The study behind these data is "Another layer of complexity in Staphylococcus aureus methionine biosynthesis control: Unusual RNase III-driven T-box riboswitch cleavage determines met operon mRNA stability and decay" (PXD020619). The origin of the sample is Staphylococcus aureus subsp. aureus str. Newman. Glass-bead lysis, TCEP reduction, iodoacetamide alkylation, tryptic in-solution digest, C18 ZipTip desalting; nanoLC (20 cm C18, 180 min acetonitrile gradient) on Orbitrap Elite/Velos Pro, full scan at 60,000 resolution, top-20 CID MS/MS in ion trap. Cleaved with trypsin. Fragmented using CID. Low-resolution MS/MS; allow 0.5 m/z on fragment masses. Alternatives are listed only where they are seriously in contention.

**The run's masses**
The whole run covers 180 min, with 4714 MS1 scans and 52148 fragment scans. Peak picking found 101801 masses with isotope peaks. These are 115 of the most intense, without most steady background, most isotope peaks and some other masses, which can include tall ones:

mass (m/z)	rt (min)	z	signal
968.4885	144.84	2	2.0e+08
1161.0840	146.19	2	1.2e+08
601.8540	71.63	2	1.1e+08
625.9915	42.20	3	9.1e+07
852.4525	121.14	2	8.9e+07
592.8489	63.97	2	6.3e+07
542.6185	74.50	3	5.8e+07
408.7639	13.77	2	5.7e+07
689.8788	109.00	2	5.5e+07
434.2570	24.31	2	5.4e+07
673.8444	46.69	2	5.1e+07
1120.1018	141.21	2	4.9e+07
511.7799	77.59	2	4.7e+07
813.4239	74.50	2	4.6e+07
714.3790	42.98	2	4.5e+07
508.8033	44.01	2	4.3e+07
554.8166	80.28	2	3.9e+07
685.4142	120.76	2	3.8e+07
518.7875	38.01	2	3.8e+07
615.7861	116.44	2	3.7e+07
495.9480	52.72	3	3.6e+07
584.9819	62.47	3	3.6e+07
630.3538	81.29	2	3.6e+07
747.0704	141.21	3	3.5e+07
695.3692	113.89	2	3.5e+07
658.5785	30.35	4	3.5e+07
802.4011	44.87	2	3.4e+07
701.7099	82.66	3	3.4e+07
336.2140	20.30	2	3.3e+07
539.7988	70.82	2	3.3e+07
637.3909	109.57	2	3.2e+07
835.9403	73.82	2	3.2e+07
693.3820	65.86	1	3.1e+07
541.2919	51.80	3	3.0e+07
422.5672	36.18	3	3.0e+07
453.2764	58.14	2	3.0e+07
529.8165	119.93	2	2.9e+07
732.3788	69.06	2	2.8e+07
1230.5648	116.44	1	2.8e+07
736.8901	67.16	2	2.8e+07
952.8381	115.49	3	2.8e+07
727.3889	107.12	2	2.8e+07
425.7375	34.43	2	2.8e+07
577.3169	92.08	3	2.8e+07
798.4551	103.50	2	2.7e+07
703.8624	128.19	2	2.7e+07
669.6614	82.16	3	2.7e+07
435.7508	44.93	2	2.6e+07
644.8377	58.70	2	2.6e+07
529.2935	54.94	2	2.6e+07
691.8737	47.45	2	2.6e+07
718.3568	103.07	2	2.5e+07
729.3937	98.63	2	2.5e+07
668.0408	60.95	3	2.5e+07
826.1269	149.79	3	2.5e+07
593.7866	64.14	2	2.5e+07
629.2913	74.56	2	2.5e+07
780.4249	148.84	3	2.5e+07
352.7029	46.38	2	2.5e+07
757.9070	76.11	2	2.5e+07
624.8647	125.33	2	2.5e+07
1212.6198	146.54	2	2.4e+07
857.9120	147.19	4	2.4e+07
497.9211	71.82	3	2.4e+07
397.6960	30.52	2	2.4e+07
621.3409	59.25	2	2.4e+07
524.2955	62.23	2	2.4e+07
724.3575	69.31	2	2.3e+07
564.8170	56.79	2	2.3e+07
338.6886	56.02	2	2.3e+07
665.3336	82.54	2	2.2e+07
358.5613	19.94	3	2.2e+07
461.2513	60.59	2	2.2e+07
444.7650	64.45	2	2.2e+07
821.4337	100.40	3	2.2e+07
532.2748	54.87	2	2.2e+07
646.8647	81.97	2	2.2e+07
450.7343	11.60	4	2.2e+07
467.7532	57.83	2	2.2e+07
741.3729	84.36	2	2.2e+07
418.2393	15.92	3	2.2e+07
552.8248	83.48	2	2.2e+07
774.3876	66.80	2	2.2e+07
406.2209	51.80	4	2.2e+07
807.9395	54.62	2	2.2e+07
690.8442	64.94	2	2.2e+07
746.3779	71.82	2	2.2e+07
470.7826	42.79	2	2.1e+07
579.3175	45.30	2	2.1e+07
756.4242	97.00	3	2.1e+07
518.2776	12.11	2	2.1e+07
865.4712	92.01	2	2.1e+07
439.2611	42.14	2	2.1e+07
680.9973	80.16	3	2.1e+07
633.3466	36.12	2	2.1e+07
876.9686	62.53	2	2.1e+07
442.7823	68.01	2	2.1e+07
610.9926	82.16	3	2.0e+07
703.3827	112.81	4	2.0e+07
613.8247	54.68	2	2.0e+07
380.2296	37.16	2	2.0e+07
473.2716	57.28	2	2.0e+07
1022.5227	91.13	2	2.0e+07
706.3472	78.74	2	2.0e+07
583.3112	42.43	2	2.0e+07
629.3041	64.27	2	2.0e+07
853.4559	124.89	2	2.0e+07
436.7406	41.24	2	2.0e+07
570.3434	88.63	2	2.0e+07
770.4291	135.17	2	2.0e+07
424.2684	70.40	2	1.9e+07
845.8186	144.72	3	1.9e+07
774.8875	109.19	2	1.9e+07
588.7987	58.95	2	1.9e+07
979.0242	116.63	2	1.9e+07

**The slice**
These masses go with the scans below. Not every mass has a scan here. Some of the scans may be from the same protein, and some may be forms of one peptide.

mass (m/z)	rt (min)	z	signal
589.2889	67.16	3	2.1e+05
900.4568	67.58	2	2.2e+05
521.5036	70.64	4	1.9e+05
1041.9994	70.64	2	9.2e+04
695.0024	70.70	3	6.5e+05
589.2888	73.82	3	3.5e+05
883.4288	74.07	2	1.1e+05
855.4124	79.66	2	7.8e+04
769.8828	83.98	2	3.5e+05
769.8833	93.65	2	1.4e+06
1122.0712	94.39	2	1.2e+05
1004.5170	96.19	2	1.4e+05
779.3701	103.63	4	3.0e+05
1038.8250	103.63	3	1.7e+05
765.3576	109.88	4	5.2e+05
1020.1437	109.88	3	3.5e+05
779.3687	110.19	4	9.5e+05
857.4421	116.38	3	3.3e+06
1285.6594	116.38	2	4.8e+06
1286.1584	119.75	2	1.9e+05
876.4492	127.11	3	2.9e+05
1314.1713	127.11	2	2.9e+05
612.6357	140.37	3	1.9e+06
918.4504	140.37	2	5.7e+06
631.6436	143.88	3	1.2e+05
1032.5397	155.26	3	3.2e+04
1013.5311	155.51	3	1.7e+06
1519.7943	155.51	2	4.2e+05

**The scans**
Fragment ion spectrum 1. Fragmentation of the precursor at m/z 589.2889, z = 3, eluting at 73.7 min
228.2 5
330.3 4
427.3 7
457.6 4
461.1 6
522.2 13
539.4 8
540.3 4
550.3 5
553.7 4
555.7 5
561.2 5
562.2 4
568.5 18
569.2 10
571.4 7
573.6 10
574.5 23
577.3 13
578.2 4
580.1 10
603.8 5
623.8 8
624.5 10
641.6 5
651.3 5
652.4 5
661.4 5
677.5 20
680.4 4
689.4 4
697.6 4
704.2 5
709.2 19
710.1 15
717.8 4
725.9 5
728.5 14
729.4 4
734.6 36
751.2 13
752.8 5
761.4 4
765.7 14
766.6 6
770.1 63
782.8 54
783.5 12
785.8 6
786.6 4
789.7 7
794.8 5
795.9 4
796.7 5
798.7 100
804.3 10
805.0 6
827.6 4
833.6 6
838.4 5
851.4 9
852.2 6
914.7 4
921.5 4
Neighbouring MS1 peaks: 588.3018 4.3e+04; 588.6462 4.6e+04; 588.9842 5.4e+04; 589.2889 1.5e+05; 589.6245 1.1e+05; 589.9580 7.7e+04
Annotation: no assignments
Sequence: no confident match

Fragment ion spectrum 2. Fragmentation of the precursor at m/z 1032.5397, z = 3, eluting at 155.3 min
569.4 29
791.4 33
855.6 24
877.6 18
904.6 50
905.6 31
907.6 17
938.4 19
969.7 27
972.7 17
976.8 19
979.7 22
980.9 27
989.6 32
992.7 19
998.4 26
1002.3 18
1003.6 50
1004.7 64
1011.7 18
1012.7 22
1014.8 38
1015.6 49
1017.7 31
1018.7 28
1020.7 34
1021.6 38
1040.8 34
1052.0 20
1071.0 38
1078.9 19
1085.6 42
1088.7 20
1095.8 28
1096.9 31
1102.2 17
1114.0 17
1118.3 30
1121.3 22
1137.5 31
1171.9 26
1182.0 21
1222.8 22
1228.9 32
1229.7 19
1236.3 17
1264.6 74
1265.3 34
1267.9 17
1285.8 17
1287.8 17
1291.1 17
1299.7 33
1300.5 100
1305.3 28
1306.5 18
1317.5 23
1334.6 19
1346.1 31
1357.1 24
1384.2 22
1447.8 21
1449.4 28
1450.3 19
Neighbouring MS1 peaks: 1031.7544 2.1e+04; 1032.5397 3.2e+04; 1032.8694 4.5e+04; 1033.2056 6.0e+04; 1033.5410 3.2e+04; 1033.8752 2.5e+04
Annotation: 569.4 (b6), 791.4 (y6), 904.6 (y7), 905.6 (y7 M+1), 907.6 (b9), 1003.6 (b10-NH3), 1004.7 (b19++), 1017.7 (y8), 1020.7 (b10), 1088.7 (y9), 1096.9 (b21++), 1264.6 (y22++), 1287.8 (b13), 1299.7 (y23++)
Sequence: LQANAAPIQLPIGAEDEFEAIIDLVEM(+57.02)K
How sure: 0.15
Runners-up: LQANAAPIQLPIGAEDEFEAIID(+57.02)LVEMK (0.10); LQANAAPIQLPIGAEDEFEAIIDLVE(+57.02)MK (0.10); other (0.65)
Too few site-determining ions to place the modification firmly.
Protein: Elongation factor G (fusA, P68790), if the peptide is right

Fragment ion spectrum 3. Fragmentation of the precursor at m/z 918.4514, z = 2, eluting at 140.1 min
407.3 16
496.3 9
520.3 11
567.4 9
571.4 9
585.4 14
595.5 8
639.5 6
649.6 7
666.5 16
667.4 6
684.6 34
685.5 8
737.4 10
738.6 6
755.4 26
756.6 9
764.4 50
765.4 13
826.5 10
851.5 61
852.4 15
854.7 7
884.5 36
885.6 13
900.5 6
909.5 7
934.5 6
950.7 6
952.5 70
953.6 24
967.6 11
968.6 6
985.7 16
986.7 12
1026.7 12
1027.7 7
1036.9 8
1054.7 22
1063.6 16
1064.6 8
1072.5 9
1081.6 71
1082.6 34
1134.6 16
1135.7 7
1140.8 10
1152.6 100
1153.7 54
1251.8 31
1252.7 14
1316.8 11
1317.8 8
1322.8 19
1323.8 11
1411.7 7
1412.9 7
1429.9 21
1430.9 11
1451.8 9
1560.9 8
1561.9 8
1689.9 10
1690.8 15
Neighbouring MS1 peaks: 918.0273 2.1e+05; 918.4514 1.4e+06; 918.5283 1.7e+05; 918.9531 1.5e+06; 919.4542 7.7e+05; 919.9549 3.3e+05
Annotation: 407.3 (y3), 496.3 (b5-H2O), 520.3 (y4), 567.4 (b6-H2O), 585.4 (b6), 649.6 (y5), 666.5 (b7-H2O), 684.6 (b7), 685.5 (b7 M+1), 737.4 (b8-H2O), 738.6 (b8-H2O M+1), 755.4 (b8), 756.6 (b8 M+1), 764.4 (y6), 765.4 (y6 M+1), 851.5 (y7), 852.4 (y7 M+1), 884.5 (b9), 885.6 (b9 M+1), 909.5 (p-H2O++), 934.5 (y8-H2O), 952.5 (y8), 953.6 (y8 M+1), 967.6 (b10-H2O), 968.6 (b10-H2O M+1), 985.7 (b10), 986.7 (b10 M+1), 1054.7 (b11-H2O), 1063.6 (y9-H2O), 1064.6 (y9-H2O M+1), 1072.5 (b11), 1081.6 (y9), 1082.6 (y9 M+1), 1134.6 (y10-H2O), 1152.6 (y10), 1153.7 (y10 M+1), 1251.8 (y11), 1252.7 (y11 M+1), 1316.8 (b13), 1317.8 (b13 M+1), 1322.8 (y12), 1323.8 (y12 M+1), 1411.7 (b14-H2O), 1429.9 (b14), 1430.9 (b14 M+1), 1451.8 (y13), 1560.9 (b15), 1561.9 (b15 M+1), 1689.9 (b16)
Sequence: ASLIEAVAETSDELMEK
How sure: 0.99
Runners-up: none close
Protein: Elongation factor G (fusA, P68790)

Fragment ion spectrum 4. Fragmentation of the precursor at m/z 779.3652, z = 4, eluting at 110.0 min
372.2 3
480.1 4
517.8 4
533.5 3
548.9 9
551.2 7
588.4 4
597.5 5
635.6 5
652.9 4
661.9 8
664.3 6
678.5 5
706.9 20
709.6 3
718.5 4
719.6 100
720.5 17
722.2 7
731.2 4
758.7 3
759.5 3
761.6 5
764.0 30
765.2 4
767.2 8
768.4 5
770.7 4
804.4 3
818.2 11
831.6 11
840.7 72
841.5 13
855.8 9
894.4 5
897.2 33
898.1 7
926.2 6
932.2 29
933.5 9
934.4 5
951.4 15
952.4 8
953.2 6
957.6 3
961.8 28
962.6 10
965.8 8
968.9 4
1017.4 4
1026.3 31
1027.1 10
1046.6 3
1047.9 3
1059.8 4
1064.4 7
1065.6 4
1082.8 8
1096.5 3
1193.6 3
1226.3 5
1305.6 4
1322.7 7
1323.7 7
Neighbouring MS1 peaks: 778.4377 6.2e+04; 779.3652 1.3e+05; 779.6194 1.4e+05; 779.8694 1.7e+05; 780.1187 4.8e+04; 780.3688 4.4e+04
Annotation: 548.9 (y9++), 551.2 (b4), 664.3 (b5), 719.6 (y12++), 767.2 (y13-H2O++ or y13-NH3++), 804.4 (b7-H2O), 818.2 (y21+++), 831.6 (y14-H2O++), 840.7 (y14++), 855.8 (y22+++), 897.2 (y15++), 932.2 (y24+++), 933.5 (b8-H2O), 951.4 (b8), 961.8 (y16++), 1026.3 (y17++), 1064.4 (b9), 1065.6 (b9 M+1), 1082.8 (y18++), 1096.5 (y9), 1226.3 (y21++)
Sequence: (+57.02)-YTNDLGTEIEEIEIPEDHLDRAEEAR
How sure: 0.80
Runners-up: other (0.20)
Protein: Elongation factor G (fusA, P68790), if the peptide is right

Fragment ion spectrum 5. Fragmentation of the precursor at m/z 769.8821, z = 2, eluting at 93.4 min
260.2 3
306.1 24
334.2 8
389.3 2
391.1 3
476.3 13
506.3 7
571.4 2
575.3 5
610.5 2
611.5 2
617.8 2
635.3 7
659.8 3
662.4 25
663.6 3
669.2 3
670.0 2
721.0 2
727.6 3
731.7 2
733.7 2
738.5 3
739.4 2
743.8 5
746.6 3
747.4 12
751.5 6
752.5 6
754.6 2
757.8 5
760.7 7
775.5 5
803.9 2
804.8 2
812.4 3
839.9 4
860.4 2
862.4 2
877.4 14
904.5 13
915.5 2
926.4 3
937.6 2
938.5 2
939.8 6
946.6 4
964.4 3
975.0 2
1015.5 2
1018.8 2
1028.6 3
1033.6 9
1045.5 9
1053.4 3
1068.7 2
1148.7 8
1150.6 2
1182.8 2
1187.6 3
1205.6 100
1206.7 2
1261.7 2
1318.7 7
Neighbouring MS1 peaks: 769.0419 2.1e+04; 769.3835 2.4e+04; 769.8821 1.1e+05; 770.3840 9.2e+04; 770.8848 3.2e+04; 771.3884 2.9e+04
Annotation: 260.2 (y2), 306.1 (a2), 334.2 (b2), 389.3 (y3), 391.1 (b3), 476.3 (y4), 506.3 (b4), 575.3 (y5), 635.3 (b5), 662.4 (y6), 775.5 (y7), 877.4 (b7), 904.5 (y8), 964.4 (b8), 1015.5 (y9-H2O), 1033.6 (y9), 1045.5 (b9-H2O), 1148.7 (y10), 1150.6 (b10), 1187.6 (y11-H2O), 1205.6 (y11), 1206.7 (y11 M+1), 1318.7 (y12)
Sequence: (+57.02)-YLGDEEISVSELK
How sure: 0.80
Runners-up: other (0.20)
Protein: Elongation factor G (fusA, P68790), if the peptide is right

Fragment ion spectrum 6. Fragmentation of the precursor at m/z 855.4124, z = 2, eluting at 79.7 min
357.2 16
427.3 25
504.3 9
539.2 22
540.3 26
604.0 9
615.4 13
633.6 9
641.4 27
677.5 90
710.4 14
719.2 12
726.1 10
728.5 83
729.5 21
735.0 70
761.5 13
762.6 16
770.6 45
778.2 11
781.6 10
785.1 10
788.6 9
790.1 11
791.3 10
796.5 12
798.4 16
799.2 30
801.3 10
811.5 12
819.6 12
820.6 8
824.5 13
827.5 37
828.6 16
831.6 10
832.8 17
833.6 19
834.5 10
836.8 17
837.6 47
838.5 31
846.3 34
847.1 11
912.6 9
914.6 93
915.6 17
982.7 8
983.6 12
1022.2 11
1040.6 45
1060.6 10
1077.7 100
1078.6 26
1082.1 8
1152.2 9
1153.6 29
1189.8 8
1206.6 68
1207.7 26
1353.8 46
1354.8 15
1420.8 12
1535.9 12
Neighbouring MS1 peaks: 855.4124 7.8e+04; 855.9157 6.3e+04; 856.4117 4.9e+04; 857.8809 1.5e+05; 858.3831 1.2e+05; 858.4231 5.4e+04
Annotation: 357.2 (b4), 427.3 (y3), 504.3 (b5), 540.3 (y4), 604.0 (y10++), 615.4 (b6-H2O), 641.4 (y5), 677.5 (y11++), 710.4 (y6-H2O), 728.5 (y6), 729.5 (y6 M+1), 735.0 (y12++), 770.6 (y13++), 796.5 (b7), 799.2 (y14++), 827.5 (y7), 828.6 (y7 M+1), 846.3 (p-H2O++), 914.6 (y8), 915.6 (y8 M+1), 1060.6 (y9-NH3), 1077.7 (y9), 1078.6 (y9 M+1), 1153.6 (b11-NH3), 1206.6 (y10), 1207.7 (y10 M+1), 1353.8 (y11), 1354.8 (y11 M+1), 1420.8 (b13)
Sequence: LGAN(+0.98)FEYSVSTLHDR
How sure: 0.99
Runners-up: none close
Protein: Elongation factor G (fusA, P68790)

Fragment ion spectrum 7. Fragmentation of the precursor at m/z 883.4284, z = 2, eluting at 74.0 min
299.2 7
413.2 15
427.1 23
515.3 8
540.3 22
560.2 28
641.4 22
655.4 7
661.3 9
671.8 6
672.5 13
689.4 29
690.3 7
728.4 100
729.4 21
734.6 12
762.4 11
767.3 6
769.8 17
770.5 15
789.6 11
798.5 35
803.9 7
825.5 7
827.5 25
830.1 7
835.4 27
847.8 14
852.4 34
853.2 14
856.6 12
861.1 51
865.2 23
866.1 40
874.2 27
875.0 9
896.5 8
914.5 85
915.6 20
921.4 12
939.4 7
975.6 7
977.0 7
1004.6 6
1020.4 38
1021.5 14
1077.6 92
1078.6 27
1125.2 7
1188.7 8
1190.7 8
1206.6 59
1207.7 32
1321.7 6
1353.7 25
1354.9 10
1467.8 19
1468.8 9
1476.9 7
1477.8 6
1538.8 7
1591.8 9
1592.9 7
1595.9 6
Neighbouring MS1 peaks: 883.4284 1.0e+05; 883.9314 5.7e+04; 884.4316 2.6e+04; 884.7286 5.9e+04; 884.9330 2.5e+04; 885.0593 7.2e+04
Against scan 6, this peptide measures about 56.03 Da heavier. Recurring here: that scan's y5, y6, y7, y8, y9, y10, y11 and y12++. Moved by the same mass, divided by the ion's charge: that scan's b4 to 413.2, b5 to 560.2, b7 to 852.4, b13 to 1476.9, y13++ to 798.5 (y14++ here).
Annotation: 299.2 (b3), 413.2 (b4), 427.1 (y3), 540.3 (y4), 560.2 (b5), 641.4 (y5), 661.3 (a6), 689.4 (b6), 690.3 (b6 M+1), 728.4 (y6), 729.4 (y6 M+1), 734.6 (y12++), 769.8 (y13++), 789.6 (y14-H2O++), 798.5 (y14++), 827.5 (y7), 835.4 (b7-NH3), 852.4 (b7), 853.2 (b7 M+1), 896.5 (y8-H2O), 914.5 (y8), 915.6 (y8 M+1), 921.4 (b8-H2O), 939.4 (b8), 1020.4 (b9-H2O), 1077.6 (y9), 1078.6 (y9 M+1), 1206.6 (y10), 1207.7 (y10 M+1), 1321.7 (b12-H2O), 1353.7 (y11), 1354.9 (y11 M+1), 1467.8 (y12), 1468.8 (y12 M+1), 1476.9 (b13), 1477.8 (b13 M+1), 1538.8 (y13), 1591.8 (b14), 1592.9 (b14 M+1), 1595.9 (y14)
Sequence: (+57.02)-LGANFEYSVSTLHDR
How sure: 0.90
Runners-up: none close
Protein: Elongation factor G (fusA, P68790)

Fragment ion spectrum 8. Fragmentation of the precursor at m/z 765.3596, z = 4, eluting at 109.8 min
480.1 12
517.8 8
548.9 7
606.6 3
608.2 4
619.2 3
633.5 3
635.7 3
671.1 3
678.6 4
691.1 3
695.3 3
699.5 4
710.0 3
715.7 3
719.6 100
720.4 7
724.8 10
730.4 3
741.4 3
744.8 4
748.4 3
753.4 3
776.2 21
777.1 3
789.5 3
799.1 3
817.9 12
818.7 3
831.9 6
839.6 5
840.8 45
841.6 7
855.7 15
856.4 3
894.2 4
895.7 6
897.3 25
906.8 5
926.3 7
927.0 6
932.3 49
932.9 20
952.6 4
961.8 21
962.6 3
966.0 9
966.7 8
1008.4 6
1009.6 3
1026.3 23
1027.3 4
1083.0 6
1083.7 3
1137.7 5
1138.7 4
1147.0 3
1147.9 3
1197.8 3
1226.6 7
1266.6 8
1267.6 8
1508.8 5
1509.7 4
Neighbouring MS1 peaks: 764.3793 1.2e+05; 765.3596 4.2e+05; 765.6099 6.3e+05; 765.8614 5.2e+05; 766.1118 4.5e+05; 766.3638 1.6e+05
Annotation: 608.2 (b5), 719.6 (y12++), 776.2 (y13++), 817.9 (y21+++), 840.8 (y14++), 855.7 (y22+++), 897.3 (y15++), 932.3 (y24+++), 961.8 (y16++), 966.0 (y25+++), 1008.4 (b9), 1026.3 (y17++), 1137.7 (b10), 1138.7 (b10 M+1), 1147.0 (y19++), 1197.8 (y20++), 1266.6 (b11), 1508.8 (b13), 1509.7 (b13 M+1)
Sequence: YTN(+0.98)DLGTEIEEIEIPEDHLDRAEEAR
How sure: 0.85
Runners-up: other (0.15)
Protein: Elongation factor G (fusA, P68790)

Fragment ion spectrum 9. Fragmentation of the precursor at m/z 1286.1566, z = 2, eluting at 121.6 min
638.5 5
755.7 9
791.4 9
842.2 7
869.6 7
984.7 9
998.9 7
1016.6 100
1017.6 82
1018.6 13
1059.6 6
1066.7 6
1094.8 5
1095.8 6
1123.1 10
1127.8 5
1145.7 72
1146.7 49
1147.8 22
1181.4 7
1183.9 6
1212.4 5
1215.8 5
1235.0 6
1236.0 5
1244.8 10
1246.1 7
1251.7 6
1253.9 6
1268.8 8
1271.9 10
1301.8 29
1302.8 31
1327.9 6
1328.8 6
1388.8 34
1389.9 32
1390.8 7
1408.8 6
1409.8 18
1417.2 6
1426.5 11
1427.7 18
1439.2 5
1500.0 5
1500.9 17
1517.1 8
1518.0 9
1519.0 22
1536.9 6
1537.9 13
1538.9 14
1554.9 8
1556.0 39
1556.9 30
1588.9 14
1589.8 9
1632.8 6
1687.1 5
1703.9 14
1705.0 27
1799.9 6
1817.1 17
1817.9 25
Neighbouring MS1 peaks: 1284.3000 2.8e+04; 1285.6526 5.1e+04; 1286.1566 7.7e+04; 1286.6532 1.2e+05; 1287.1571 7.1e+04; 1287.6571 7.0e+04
Annotation: 638.5 (b7-H2O), 755.7 (b8), 791.4 (y6), 1016.6 (y8), 1017.6 (y8 M+1), 1123.1 (y21++), 1127.8 (y9-H2O), 1145.7 (y9), 1146.7 (y9 M+1), 1183.9 (b12), 1244.8 (y10), 1253.9 (b13-NH3), 1301.8 (y11), 1327.9 (b14), 1388.8 (y12), 1389.9 (y12 M+1), 1408.8 (b15-H2O), 1409.8 (b15-NH3), 1500.0 (y13-H2O), 1500.9 (y13-NH3), 1518.0 (y13), 1537.9 (b16-H2O), 1538.9 (b16-NH3), 1556.0 (b16), 1556.9 (b16 M+1), 1588.9 (y14), 1589.8 (y14 M+1), 1703.9 (y15), 1799.9 (y16-NH3), 1817.1 (y16)
Sequence: VLDGAVTVLDAQ(+0.98)SGVEPQTETVWR
How sure: 0.85
Runners-up: other (0.15)
Protein: Elongation factor G (fusA, P68790)

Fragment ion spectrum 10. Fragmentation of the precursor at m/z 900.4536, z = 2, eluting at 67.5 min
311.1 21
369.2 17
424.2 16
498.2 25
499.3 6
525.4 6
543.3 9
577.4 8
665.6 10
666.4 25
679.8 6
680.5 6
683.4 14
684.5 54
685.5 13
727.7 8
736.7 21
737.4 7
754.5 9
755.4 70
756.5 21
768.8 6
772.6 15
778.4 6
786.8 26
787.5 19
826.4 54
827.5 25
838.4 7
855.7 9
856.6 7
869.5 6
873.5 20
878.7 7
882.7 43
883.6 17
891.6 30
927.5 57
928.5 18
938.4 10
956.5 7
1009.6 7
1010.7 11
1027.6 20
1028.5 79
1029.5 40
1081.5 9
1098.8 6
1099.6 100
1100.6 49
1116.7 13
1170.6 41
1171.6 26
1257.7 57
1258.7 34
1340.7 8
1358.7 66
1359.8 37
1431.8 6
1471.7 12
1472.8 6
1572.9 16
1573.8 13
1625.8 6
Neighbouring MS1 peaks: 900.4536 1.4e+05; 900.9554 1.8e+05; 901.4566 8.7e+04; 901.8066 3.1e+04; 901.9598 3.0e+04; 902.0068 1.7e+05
Annotation: 311.1 (b3-H2O), 369.2 (y3), 424.2 (b4-H2O), 498.2 (y4), 499.3 (y4 M+1), 525.4 (b5-H2O), 543.3 (b5), 666.4 (y5-H2O), 679.8 (y13++), 683.4 (b7-H2O), 684.5 (y5), 685.5 (y5 M+1), 736.7 (y14++), 754.5 (b8-H2O), 755.4 (y6), 756.5 (y6 M+1), 772.6 (b8), 786.8 (y15++), 826.4 (y7), 827.5 (y7 M+1), 873.5 (b9), 891.6 (p-H2O++), 927.5 (y8), 928.5 (y8 M+1), 956.5 (b10-H2O), 1027.6 (b11-H2O), 1028.5 (y9), 1029.5 (y9 M+1), 1081.5 (y10-H2O), 1098.8 (b12-H2O), 1099.6 (y10), 1100.6 (y10 M+1), 1116.7 (b12), 1170.6 (y11), 1171.6 (y11 M+1), 1257.7 (y12), 1258.7 (y12 M+1), 1340.7 (y13-H2O), 1358.7 (y13), 1359.8 (y13 M+1), 1431.8 (b14), 1471.7 (y14), 1472.8 (y14 M+1), 1572.9 (y15), 1573.8 (y15 M+1), 1625.8 (b16)
Sequence: (+57.02)-GITITSAATTAAWEGHR
How sure: 0.60
Runners-up: other (0.40)
Protein: Elongation factor G (fusA, P68790), if the peptide is right

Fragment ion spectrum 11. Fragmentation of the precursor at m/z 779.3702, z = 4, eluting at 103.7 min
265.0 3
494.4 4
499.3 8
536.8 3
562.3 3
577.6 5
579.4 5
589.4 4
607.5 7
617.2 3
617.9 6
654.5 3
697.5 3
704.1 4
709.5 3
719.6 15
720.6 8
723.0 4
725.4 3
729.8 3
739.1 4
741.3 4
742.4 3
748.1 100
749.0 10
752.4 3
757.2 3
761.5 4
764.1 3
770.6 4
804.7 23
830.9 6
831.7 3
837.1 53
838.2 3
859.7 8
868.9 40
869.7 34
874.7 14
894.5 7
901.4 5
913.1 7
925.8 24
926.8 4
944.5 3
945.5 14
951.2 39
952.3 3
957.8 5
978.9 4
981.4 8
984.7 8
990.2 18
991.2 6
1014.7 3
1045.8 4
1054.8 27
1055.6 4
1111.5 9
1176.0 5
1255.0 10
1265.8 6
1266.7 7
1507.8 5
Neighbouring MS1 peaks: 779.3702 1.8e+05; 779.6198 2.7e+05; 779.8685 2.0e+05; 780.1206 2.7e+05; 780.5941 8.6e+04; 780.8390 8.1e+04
Annotation: 265.0 (b2), 494.4 (b4), 748.1 (y12++), 804.7 (y13++), 837.1 (y21+++), 859.7 (b15++), 868.9 (y14++), 874.7 (y22+++), 894.5 (b8), 925.8 (y15++), 951.2 (y24+++), 984.7 (y25+++), 990.2 (y16++), 1054.8 (y17++), 1111.5 (y18++), 1255.0 (y21++), 1507.8 (b13)
Sequence: YTNDLGTEIEEIEIPEDH(+57.02)LDRAEEAR
How sure: 0.35
Runners-up: YTNDLGTEIEEIEIPEDHLDRAE(+57.02)EAR (0.10); YTNDLGTEIEEIEIPEDHLDRAEE(+57.02)AR (0.10); YTNDLGTEIEEIEIPEDHLD(+57.02)RAEEAR (0.10); other (0.35)
Too few site-determining ions to place the modification firmly.
Protein: Elongation factor G (fusA, P68790), if the peptide is right

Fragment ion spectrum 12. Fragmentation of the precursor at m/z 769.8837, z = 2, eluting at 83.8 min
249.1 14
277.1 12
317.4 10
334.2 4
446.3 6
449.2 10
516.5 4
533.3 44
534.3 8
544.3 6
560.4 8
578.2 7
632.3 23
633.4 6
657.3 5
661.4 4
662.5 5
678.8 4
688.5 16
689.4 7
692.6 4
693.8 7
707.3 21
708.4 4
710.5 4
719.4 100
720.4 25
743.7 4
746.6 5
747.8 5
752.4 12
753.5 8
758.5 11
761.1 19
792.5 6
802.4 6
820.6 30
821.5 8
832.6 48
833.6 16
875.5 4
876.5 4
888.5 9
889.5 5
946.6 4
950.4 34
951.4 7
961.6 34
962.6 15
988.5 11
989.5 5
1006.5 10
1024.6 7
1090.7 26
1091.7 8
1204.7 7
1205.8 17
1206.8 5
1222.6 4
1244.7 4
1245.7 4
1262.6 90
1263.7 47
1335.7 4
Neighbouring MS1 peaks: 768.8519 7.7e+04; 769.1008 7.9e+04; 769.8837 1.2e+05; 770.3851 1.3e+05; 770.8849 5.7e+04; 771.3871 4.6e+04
Annotation: no assignments
Sequence: no peptide assigned

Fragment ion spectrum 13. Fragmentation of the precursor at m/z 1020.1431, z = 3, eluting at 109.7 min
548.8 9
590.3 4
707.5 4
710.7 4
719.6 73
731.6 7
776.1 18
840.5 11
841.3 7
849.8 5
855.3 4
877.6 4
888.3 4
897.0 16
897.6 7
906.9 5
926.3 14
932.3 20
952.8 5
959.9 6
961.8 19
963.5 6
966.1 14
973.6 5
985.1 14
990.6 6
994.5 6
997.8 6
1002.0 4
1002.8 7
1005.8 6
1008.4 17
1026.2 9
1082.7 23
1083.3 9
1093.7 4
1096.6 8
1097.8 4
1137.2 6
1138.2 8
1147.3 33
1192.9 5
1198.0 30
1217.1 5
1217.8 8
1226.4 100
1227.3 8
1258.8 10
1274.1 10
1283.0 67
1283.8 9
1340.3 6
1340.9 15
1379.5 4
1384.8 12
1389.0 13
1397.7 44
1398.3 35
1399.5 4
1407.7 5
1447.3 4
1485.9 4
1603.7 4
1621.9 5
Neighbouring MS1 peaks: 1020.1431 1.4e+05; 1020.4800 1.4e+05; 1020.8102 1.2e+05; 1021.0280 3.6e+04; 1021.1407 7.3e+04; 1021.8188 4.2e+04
Same neutral mass as scan 8, at another charge and at about the same time. The peaks in common include scan 8's y14++, y15++, y16++, y17++, y19++, y20++, y24+++ and y25+++.
Annotation: 548.8 (y9++), 590.3 (b5-H2O), 719.6 (y12++), 776.1 (y13++), 840.5 (y14++), 897.0 (y15++), 932.3 (y24+++), 961.8 (y16++), 966.1 (y25+++), 1008.4 (b9), 1026.2 (y17++), 1082.7 (y18++), 1096.6 (y9), 1097.8 (y9 M+1), 1138.2 (y19-H2O++), 1147.3 (y19++), 1198.0 (y20++), 1226.4 (y21++), 1274.1 (y22-NH3++ or y22-H2O++), 1283.0 (y22++), 1340.3 (y23++), 1379.5 (b12), 1389.0 (y24-H2O++ or y24-NH3++), 1397.7 (y24++), 1621.9 (b14)
Sequence: YTN(+0.98)DLGTEIEEIEIPEDHLDRAEEAR
How sure: 0.85
Runners-up: other (0.15)
Protein: Elongation factor G (fusA, P68790)

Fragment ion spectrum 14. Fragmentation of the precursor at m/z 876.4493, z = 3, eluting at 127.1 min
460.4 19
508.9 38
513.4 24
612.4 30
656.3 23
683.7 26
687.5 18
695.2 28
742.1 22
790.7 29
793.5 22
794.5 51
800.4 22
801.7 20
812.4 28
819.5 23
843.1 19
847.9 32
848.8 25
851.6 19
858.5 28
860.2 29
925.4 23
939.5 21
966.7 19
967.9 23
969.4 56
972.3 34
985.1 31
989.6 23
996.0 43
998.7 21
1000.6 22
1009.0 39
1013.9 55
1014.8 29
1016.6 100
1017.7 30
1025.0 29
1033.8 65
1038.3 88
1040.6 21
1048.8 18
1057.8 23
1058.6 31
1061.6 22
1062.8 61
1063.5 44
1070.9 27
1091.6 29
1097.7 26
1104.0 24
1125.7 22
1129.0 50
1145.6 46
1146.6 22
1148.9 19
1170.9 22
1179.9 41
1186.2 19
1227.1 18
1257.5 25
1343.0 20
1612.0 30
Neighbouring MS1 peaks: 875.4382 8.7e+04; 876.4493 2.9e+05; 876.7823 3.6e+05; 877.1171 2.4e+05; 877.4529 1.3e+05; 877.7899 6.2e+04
Annotation: 460.4 (y3), 508.9 (y8++), 513.4 (b5), 612.4 (b6), 683.7 (b14-H2O++), 695.2 (y12++), 742.1 (b15++), 794.5 (y14++), 812.4 (b8), 969.4 (b19++), 1009.0 (y18++), 1016.6 (y8), 1017.7 (y8 M+1), 1033.8 (b20++), 1040.6 (b10), 1145.6 (y9), 1146.6 (y9 M+1), 1170.9 (y22-H2O++), 1179.9 (y22++), 1227.1 (b23++ or y23-H2O++), 1612.0 (b16)
Sequence: (+57.02)-VLDGAVTVLDAQSGVEPQTETVWR
How sure: 0.35
Runners-up: other (0.65)
Protein: Elongation factor G (fusA, P68790), if the peptide is right

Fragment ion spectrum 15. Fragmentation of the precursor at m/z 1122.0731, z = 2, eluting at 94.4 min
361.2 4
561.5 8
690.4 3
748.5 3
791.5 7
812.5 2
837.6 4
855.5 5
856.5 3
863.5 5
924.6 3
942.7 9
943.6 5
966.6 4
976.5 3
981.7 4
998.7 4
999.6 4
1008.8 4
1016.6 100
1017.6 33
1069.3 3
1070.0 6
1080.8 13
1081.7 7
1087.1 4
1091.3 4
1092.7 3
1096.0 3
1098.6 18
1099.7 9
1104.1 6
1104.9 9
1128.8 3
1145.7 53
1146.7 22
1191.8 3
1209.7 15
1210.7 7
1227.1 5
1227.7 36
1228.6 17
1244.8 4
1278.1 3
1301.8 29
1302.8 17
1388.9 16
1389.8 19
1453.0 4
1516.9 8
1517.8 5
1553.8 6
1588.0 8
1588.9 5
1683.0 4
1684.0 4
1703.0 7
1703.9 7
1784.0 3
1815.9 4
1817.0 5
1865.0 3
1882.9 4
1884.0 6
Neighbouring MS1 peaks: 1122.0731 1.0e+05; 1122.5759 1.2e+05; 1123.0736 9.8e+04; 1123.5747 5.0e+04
Relative to scan 9, this peptide measures about 328.17 Da lighter. The peaks in common include that scan's y6, y8, y9, y10, y11 and y12. Moved by the same mass: scan 9's b12 to 855.5 (b9 here), b16 to 1227.7 (b13 here).
Annotation: 361.2 (y2), 561.5 (y4), 690.4 (y5), 791.5 (y6), 837.6 (b9-H2O), 855.5 (b9), 856.5 (b9 M+1), 924.6 (b10-H2O), 942.7 (b10), 943.6 (b10 M+1), 981.7 (b11-H2O), 998.7 (y8-H2O), 1008.8 (y18++), 1016.6 (y8), 1017.6 (y8 M+1), 1080.8 (b12-H2O), 1098.6 (b12), 1099.7 (b12 M+1), 1145.7 (y9), 1146.7 (y9 M+1), 1209.7 (b13-H2O), 1227.7 (b13), 1228.6 (b13 M+1), 1244.8 (y10), 1301.8 (y11), 1302.8 (y11 M+1), 1388.9 (y12), 1516.9 (y13), 1517.8 (y13 M+1), 1553.8 (b16), 1588.0 (y14), 1588.9 (y14 M+1), 1683.0 (b17), 1684.0 (b17 M+1), 1703.0 (y15), 1703.9 (y15 M+1), 1784.0 (b18), 1815.9 (y16), 1817.0 (y16 M+1)
Sequence: GAVTVLDAQSGVEPQTETVWR
How sure: 0.99
Runners-up: none close
Protein: Elongation factor G (fusA, P68790)

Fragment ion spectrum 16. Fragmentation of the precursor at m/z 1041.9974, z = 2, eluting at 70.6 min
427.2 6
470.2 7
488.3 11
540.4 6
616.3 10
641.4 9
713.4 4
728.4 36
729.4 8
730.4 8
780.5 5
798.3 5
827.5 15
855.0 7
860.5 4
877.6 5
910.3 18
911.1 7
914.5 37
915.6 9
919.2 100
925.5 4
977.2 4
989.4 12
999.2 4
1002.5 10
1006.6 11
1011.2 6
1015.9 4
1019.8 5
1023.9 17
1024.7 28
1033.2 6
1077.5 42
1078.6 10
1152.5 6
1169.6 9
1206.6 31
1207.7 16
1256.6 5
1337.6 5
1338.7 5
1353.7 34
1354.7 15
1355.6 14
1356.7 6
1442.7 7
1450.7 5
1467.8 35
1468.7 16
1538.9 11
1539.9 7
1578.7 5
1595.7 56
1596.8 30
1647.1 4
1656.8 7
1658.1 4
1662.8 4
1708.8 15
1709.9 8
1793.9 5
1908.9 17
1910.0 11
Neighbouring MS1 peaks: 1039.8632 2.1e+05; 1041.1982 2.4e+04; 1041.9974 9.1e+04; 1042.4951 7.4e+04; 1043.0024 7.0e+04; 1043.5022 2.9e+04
Against scan 7, this peptide measures about 317.14 Da heavier. Recurring here: that scan's y8, y9, y10, y11, y12, y13, y14 and y14++. Moved by the same mass: scan 7's b3 to 616.3 (b6 here), b4 to 730.4 (b7 here), b5 to 877.6 (b8 here), b6 to 1006.6 (b9 here), b7 to 1169.6 (b10 here).
Annotation: 427.2 (y3), 470.2 (b4-H2O), 488.3 (b4), 540.4 (y4), 616.3 (b6), 641.4 (y5), 713.4 (b7-NH3), 728.4 (y6), 729.4 (y6 M+1), 730.4 (b7), 798.3 (y14++), 827.5 (y7), 855.0 (y15++), 860.5 (b8-NH3), 877.6 (b8), 914.5 (y8), 915.6 (y8 M+1), 919.2 (y16++), 989.4 (b9-NH3), 1006.6 (b9), 1033.2 (p-H2O++), 1077.5 (y9), 1078.6 (y9 M+1), 1152.5 (b10-NH3), 1169.6 (b10), 1206.6 (y10), 1207.7 (y10 M+1), 1256.6 (b11), 1337.6 (b12-H2O), 1353.7 (y11), 1354.7 (y11 M+1), 1442.7 (b13), 1450.7 (y12-NH3), 1467.8 (y12), 1468.7 (y12 M+1), 1538.9 (y13), 1539.9 (y13 M+1), 1578.7 (y14-NH3), 1595.7 (y14), 1596.8 (y14 M+1), 1656.8 (b15), 1708.8 (y15), 1709.9 (y15 M+1), 1793.9 (b16), 1908.9 (b17), 1910.0 (b17 M+1)
Sequence: MDKLGANFEYSVSTLHDR
How sure: 0.99
Runners-up: none close
Protein: Elongation factor G (fusA, P68790)

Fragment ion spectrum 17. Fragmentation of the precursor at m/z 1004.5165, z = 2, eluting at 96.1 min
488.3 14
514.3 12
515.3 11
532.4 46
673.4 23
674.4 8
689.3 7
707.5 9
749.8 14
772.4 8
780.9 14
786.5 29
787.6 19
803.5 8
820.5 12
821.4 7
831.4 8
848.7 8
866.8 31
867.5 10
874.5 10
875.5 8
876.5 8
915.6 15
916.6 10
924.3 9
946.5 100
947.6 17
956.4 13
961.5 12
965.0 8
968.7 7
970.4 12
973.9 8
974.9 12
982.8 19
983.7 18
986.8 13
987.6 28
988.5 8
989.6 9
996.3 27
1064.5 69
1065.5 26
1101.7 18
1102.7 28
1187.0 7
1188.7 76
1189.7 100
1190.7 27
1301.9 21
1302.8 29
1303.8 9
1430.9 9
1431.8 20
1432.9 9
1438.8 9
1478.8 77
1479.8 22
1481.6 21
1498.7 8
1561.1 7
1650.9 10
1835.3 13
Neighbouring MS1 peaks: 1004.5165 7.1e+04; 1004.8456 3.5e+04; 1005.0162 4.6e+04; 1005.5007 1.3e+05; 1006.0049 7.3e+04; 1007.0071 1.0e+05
Annotation: 488.3 (y4), 673.4 (y5), 674.4 (y5 M+1), 689.3 (b6-H2O), 786.5 (y6), 787.6 (y6 M+1), 820.5 (b7), 821.4 (b7 M+1), 866.8 (y15++), 915.6 (y7), 916.6 (y7 M+1), 1101.7 (y9), 1188.7 (y10), 1301.9 (y11), 1430.9 (y12)
Sequence: YLGDEEISVSELK(+57.02)EAIR
How sure: 0.85
Runners-up: other (0.15)
Protein: Elongation factor G (fusA, P68790)

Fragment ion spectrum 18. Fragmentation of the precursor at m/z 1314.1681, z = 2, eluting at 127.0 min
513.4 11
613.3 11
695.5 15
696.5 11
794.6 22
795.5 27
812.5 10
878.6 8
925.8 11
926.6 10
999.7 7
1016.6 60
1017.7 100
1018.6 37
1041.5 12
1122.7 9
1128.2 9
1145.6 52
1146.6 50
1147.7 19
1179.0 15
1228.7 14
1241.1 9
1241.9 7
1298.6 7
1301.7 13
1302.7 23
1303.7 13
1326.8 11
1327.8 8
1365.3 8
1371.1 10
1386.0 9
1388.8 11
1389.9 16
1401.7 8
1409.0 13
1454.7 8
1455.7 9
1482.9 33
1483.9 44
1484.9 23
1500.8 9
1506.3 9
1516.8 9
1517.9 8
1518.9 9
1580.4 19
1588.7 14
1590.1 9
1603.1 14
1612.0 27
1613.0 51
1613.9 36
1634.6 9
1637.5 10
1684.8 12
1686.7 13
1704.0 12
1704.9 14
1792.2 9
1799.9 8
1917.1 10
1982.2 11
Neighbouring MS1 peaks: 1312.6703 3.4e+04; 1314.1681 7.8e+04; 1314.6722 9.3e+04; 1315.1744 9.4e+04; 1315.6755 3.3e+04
Annotation: 513.4 (b5), 695.5 (b7-H2O), 794.6 (b8-H2O or y14++), 812.5 (b8), 925.8 (b9), 1016.6 (y8), 1145.6 (y9), 1298.6 (a13), 1301.7 (y11), 1326.8 (b13), 1327.8 (b13 M+1), 1388.8 (y12), 1454.7 (a15), 1482.9 (b15), 1516.8 (y13), 1517.9 (y13 M+1), 1612.0 (b16)
Sequence: (+57.02)-VLDGAVTVLDAQSGVEPQTETVWR
How sure: 0.40
Runners-up: other (0.60)
Protein: Elongation factor G (fusA, P68790), if the peptide is right

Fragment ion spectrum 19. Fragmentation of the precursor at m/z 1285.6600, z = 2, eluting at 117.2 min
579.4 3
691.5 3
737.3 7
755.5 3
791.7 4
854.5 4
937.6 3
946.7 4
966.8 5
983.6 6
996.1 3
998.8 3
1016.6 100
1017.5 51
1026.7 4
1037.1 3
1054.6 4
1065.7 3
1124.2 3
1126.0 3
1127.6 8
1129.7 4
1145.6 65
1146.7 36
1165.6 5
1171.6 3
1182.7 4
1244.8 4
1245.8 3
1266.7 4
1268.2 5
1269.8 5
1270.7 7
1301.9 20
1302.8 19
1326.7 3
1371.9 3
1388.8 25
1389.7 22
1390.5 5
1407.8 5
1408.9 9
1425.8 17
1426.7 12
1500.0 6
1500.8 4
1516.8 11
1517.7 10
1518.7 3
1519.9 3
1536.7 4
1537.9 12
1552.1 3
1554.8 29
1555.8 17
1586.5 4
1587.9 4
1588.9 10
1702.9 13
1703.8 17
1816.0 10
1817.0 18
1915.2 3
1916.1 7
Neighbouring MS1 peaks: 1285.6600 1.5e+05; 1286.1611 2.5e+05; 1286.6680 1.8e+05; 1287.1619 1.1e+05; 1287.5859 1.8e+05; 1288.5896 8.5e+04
Relative to scan 9, this peptide measures about 0.99 Da lighter. Recurring here: that scan's b8, y8, y9, y10, y11 and y12.
Annotation: 737.3 (b8-H2O), 755.5 (b8), 983.6 (b10), 1016.6 (y8), 1017.5 (y8 M+1), 1026.7 (a11), 1054.6 (b11), 1127.6 (y9-H2O), 1145.6 (y9), 1146.7 (y9 M+1), 1182.7 (b12), 1244.8 (y10), 1245.8 (y10 M+1), 1269.8 (b13), 1301.9 (y11), 1302.8 (y11 M+1), 1326.7 (b14), 1388.8 (y12), 1389.7 (y12 M+1), 1407.8 (b15-H2O), 1408.9 (b15-NH3), 1425.8 (b15), 1426.7 (b15 M+1), 1516.8 (y13), 1517.7 (y13 M+1), 1537.9 (b16-NH3), 1554.8 (b16), 1555.8 (b16 M+1), 1587.9 (y14), 1702.9 (y15), 1703.8 (y15 M+1), 1816.0 (y16)
Sequence: VLDGAVTVLDAQSGVEPQTETVWR
How sure: 0.90
Runners-up: none close
Protein: Elongation factor G (fusA, P68790)

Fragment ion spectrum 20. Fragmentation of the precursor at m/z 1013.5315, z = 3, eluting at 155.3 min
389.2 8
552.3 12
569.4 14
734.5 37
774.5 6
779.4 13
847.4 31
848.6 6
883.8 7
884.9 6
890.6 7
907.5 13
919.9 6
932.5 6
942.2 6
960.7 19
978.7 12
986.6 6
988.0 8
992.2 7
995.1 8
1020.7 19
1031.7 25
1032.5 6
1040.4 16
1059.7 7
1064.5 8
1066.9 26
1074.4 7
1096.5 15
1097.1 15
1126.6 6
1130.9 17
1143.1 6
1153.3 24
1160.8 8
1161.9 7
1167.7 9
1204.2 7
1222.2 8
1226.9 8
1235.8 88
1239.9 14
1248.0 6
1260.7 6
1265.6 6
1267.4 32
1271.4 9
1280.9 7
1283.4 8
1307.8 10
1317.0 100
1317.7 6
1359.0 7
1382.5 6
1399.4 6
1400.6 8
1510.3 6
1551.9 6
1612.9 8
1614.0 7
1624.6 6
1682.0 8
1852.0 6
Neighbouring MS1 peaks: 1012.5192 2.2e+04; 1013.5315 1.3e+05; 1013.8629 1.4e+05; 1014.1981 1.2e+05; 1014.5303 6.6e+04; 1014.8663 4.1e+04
Annotation: 552.3 (b6-NH3), 569.4 (b6), 734.5 (y6), 779.4 (b8), 847.4 (y7), 890.6 (b9-NH3), 907.5 (b9), 960.7 (y8), 1020.7 (b10), 1031.7 (y9), 1032.5 (y9 M+1), 1040.4 (b20++), 1066.9 (y19++), 1096.5 (b21++), 1130.9 (y20++), 1153.3 (b22++), 1160.8 (y10), 1161.9 (y10 M+1), 1226.9 (y22-H2O++), 1235.8 (y22++), 1267.4 (b24++), 1271.4 (y23++), 1307.8 (y11), 1317.0 (b25++), 1359.0 (b14), 1399.4 (y26++), 1551.9 (y13)
Sequence: LQANAAPIQLPIGAEDEFEAIIDLVEMK
How sure: 0.99
Runners-up: none close
Protein: Elongation factor G (fusA, P68790)

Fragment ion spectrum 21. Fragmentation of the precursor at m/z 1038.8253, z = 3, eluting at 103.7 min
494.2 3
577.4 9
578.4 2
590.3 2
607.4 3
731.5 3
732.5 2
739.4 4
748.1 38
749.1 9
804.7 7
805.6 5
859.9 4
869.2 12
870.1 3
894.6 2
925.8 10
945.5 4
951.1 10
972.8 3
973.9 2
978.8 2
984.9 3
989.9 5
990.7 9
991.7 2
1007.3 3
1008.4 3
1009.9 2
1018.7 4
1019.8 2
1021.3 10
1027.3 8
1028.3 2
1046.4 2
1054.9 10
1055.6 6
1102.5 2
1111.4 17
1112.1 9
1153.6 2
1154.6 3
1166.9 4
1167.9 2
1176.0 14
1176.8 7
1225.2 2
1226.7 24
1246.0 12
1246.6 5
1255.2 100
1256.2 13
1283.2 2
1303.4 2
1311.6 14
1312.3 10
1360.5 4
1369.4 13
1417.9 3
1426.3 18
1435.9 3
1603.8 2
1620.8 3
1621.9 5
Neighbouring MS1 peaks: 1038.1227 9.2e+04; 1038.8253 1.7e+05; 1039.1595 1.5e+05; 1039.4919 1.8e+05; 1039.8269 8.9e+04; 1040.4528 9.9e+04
Annotation: 494.2 (b4), 577.4 (y9++), 590.3 (b5-NH3), 607.4 (b5), 731.5 (y6), 748.1 (y12++), 804.7 (y13++), 869.2 (y14++), 894.6 (b8), 925.8 (y15++), 989.9 (y16++), 1007.3 (b9), 1054.9 (y17++), 1111.4 (y18++), 1153.6 (y9), 1176.0 (y19++), 1246.0 (y21-H2O++ or y21-NH3++), 1311.6 (y22++), 1620.8 (b14)
Sequence: YTNDLGTEIEEIEIPEDH(+57.02)LDRAEEAR
How sure: 0.25
Runners-up: YTNDLGTEIEEIEIPEDHLD(+57.02)RAEEAR (0.05); other (0.70)
Too few site-determining ions to place the modification firmly.
Protein: Elongation factor G (fusA, P68790), if the peptide is right

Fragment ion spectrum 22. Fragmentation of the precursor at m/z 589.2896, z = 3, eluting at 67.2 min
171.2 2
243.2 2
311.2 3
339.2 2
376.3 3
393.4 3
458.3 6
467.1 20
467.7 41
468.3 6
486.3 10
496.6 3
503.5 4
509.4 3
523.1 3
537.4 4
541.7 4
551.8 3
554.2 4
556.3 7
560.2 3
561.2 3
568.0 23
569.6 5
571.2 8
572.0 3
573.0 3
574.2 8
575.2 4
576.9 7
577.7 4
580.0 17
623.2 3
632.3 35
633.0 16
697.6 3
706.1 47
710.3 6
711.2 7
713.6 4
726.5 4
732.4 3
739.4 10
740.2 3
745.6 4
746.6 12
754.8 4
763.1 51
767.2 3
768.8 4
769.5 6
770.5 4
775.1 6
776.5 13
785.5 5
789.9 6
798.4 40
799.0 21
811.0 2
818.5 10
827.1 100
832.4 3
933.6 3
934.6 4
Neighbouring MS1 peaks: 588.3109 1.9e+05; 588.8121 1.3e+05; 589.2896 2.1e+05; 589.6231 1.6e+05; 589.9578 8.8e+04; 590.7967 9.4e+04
Annotation: 171.2 (b2), 339.2 (b4-NH3), 467.1 (y3-NH3), 486.3 (y8++ or b5-NH3), 568.0 (y9++), 632.3 (b6 or y10++), 706.1 (y11++), 763.1 (y12++), 785.5 (y6), 798.4 (y13++), 827.1 (y14++)
Sequence: LGANFEYSVSTLHD(+57.02)R
How sure: 0.35
Runners-up: LGANFEYSVSTLH(+57.02)DR (0.35); other (0.30)
Too few site-determining ions to place the modification firmly.
Protein: Elongation factor G (fusA, P68790), if the peptide is right

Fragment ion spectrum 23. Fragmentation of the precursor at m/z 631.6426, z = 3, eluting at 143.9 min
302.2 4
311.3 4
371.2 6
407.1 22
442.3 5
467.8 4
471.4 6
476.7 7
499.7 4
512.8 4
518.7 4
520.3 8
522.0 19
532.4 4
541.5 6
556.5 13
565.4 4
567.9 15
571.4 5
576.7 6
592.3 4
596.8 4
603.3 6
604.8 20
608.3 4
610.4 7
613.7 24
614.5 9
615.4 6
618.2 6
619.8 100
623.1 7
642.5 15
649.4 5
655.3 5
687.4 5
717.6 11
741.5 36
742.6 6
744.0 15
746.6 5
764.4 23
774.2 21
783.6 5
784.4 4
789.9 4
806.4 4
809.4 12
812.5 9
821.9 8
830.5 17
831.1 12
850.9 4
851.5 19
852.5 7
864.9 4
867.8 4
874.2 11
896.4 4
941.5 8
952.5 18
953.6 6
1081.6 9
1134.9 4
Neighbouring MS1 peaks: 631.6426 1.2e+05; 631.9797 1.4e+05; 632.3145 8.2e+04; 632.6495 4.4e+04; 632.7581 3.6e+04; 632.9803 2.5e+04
Against scan 3, the neutral mass is about 57.02 Da heavier. The peaks in common include that scan's y4, y5, y6, y7, y8 and y9. Shifted by that mass: that scan's b6 to 642.5, b7 to 741.5, b8 to 812.5, b9 to 941.5.
Annotation: 311.3 (b3-H2O), 407.1 (b8++ or y3), 442.3 (b4), 471.4 (b9++), 476.7 (y8++), 520.3 (y4), 522.0 (b10++), 541.5 (y9++), 556.5 (b11-H2O++), 565.4 (b11++), 567.9 (y10-H2O++), 571.4 (b5), 576.7 (y10++), 642.5 (b6), 649.4 (y5), 687.4 (b13++), 717.6 (y13-H2O++), 741.5 (b7), 742.6 (b7 M+1), 744.0 (b14++), 764.4 (y6), 774.2 (y14-H2O++), 809.4 (b15++), 812.5 (b8), 830.5 (y15-H2O++), 851.5 (y7), 852.5 (y7 M+1), 874.2 (b16++ or y16-H2O++), 941.5 (b9), 952.5 (y8), 953.6 (y8 M+1), 1081.6 (y9)
Sequence: (+57.02)-ASLIEAVAETSDELMEK
How sure: 0.65
Runners-up: other (0.35)
Protein: Elongation factor G (fusA, P68790), if the peptide is right

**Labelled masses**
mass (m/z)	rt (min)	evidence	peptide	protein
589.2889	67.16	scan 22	LGANFEYSVSTLHD(+57.02)R (only a guess)	fusA, if the peptide is right
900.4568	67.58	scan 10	(+57.02)-GITITSAATTAAWEGHR (uncertain)	fusA, if the peptide is right
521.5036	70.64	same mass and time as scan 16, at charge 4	MDKLGANFEYSVSTLHDR	fusA
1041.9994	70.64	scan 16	MDKLGANFEYSVSTLHDR	fusA
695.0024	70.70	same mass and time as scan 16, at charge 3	MDKLGANFEYSVSTLHDR	fusA
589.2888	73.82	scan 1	unknown	-
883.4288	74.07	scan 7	(+57.02)-LGANFEYSVSTLHDR	fusA
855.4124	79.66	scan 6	LGAN(+0.98)FEYSVSTLHDR	fusA
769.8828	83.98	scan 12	unknown	-
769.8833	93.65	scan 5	(+57.02)-YLGDEEISVSELK (uncertain)	fusA, if the peptide is right
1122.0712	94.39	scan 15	GAVTVLDAQSGVEPQTETVWR	fusA
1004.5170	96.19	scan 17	YLGDEEISVSELK(+57.02)EAIR	fusA
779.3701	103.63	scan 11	YTNDLGTEIEEIEIPEDH(+57.02)LDRAEEAR (only a guess)	fusA, if the peptide is right
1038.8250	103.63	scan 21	YTNDLGTEIEEIEIPEDH(+57.02)LDRAEEAR (only a guess)	fusA, if the peptide is right
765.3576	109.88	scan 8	YTN(+0.98)DLGTEIEEIEIPEDHLDRAEEAR	fusA
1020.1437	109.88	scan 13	YTN(+0.98)DLGTEIEEIEIPEDHLDRAEEAR	fusA
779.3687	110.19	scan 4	(+57.02)-YTNDLGTEIEEIEIPEDHLDRAEEAR (uncertain)	fusA, if the peptide is right
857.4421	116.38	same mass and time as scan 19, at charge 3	VLDGAVTVLDAQSGVEPQTETVWR	fusA
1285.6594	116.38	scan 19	VLDGAVTVLDAQSGVEPQTETVWR	fusA
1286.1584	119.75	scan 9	VLDGAVTVLDAQ(+0.98)SGVEPQTETVWR	fusA
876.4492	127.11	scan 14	(+57.02)-VLDGAVTVLDAQSGVEPQTETVWR (only a guess)	fusA, if the peptide is right
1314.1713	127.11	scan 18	(+57.02)-VLDGAVTVLDAQSGVEPQTETVWR (only a guess)	fusA, if the peptide is right
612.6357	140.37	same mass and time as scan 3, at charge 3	ASLIEAVAETSDELMEK	fusA
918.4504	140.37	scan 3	ASLIEAVAETSDELMEK	fusA
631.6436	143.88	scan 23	(+57.02)-ASLIEAVAETSDELMEK (uncertain)	fusA, if the peptide is right
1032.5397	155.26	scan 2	LQANAAPIQLPIGAEDEFEAIIDLVEM(+57.02)K (only a guess)	fusA, if the peptide is right
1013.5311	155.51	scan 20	LQANAAPIQLPIGAEDEFEAIIDLVEMK	fusA
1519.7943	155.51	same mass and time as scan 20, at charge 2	LQANAAPIQLPIGAEDEFEAIIDLVEMK	fusA

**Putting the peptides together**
- Scans 3, 6, 7, 8, 9, 13, 15, 16, 17, 19 and 20: 8 peptides of Elongation factor G (fusA, P68790). These scans cover residues 98-121, 137-182 and 186-245 of its 693 residues. Scans 2, 4, 5, 10, 11, 14, 18, 21, 22 and 23 may belong here too.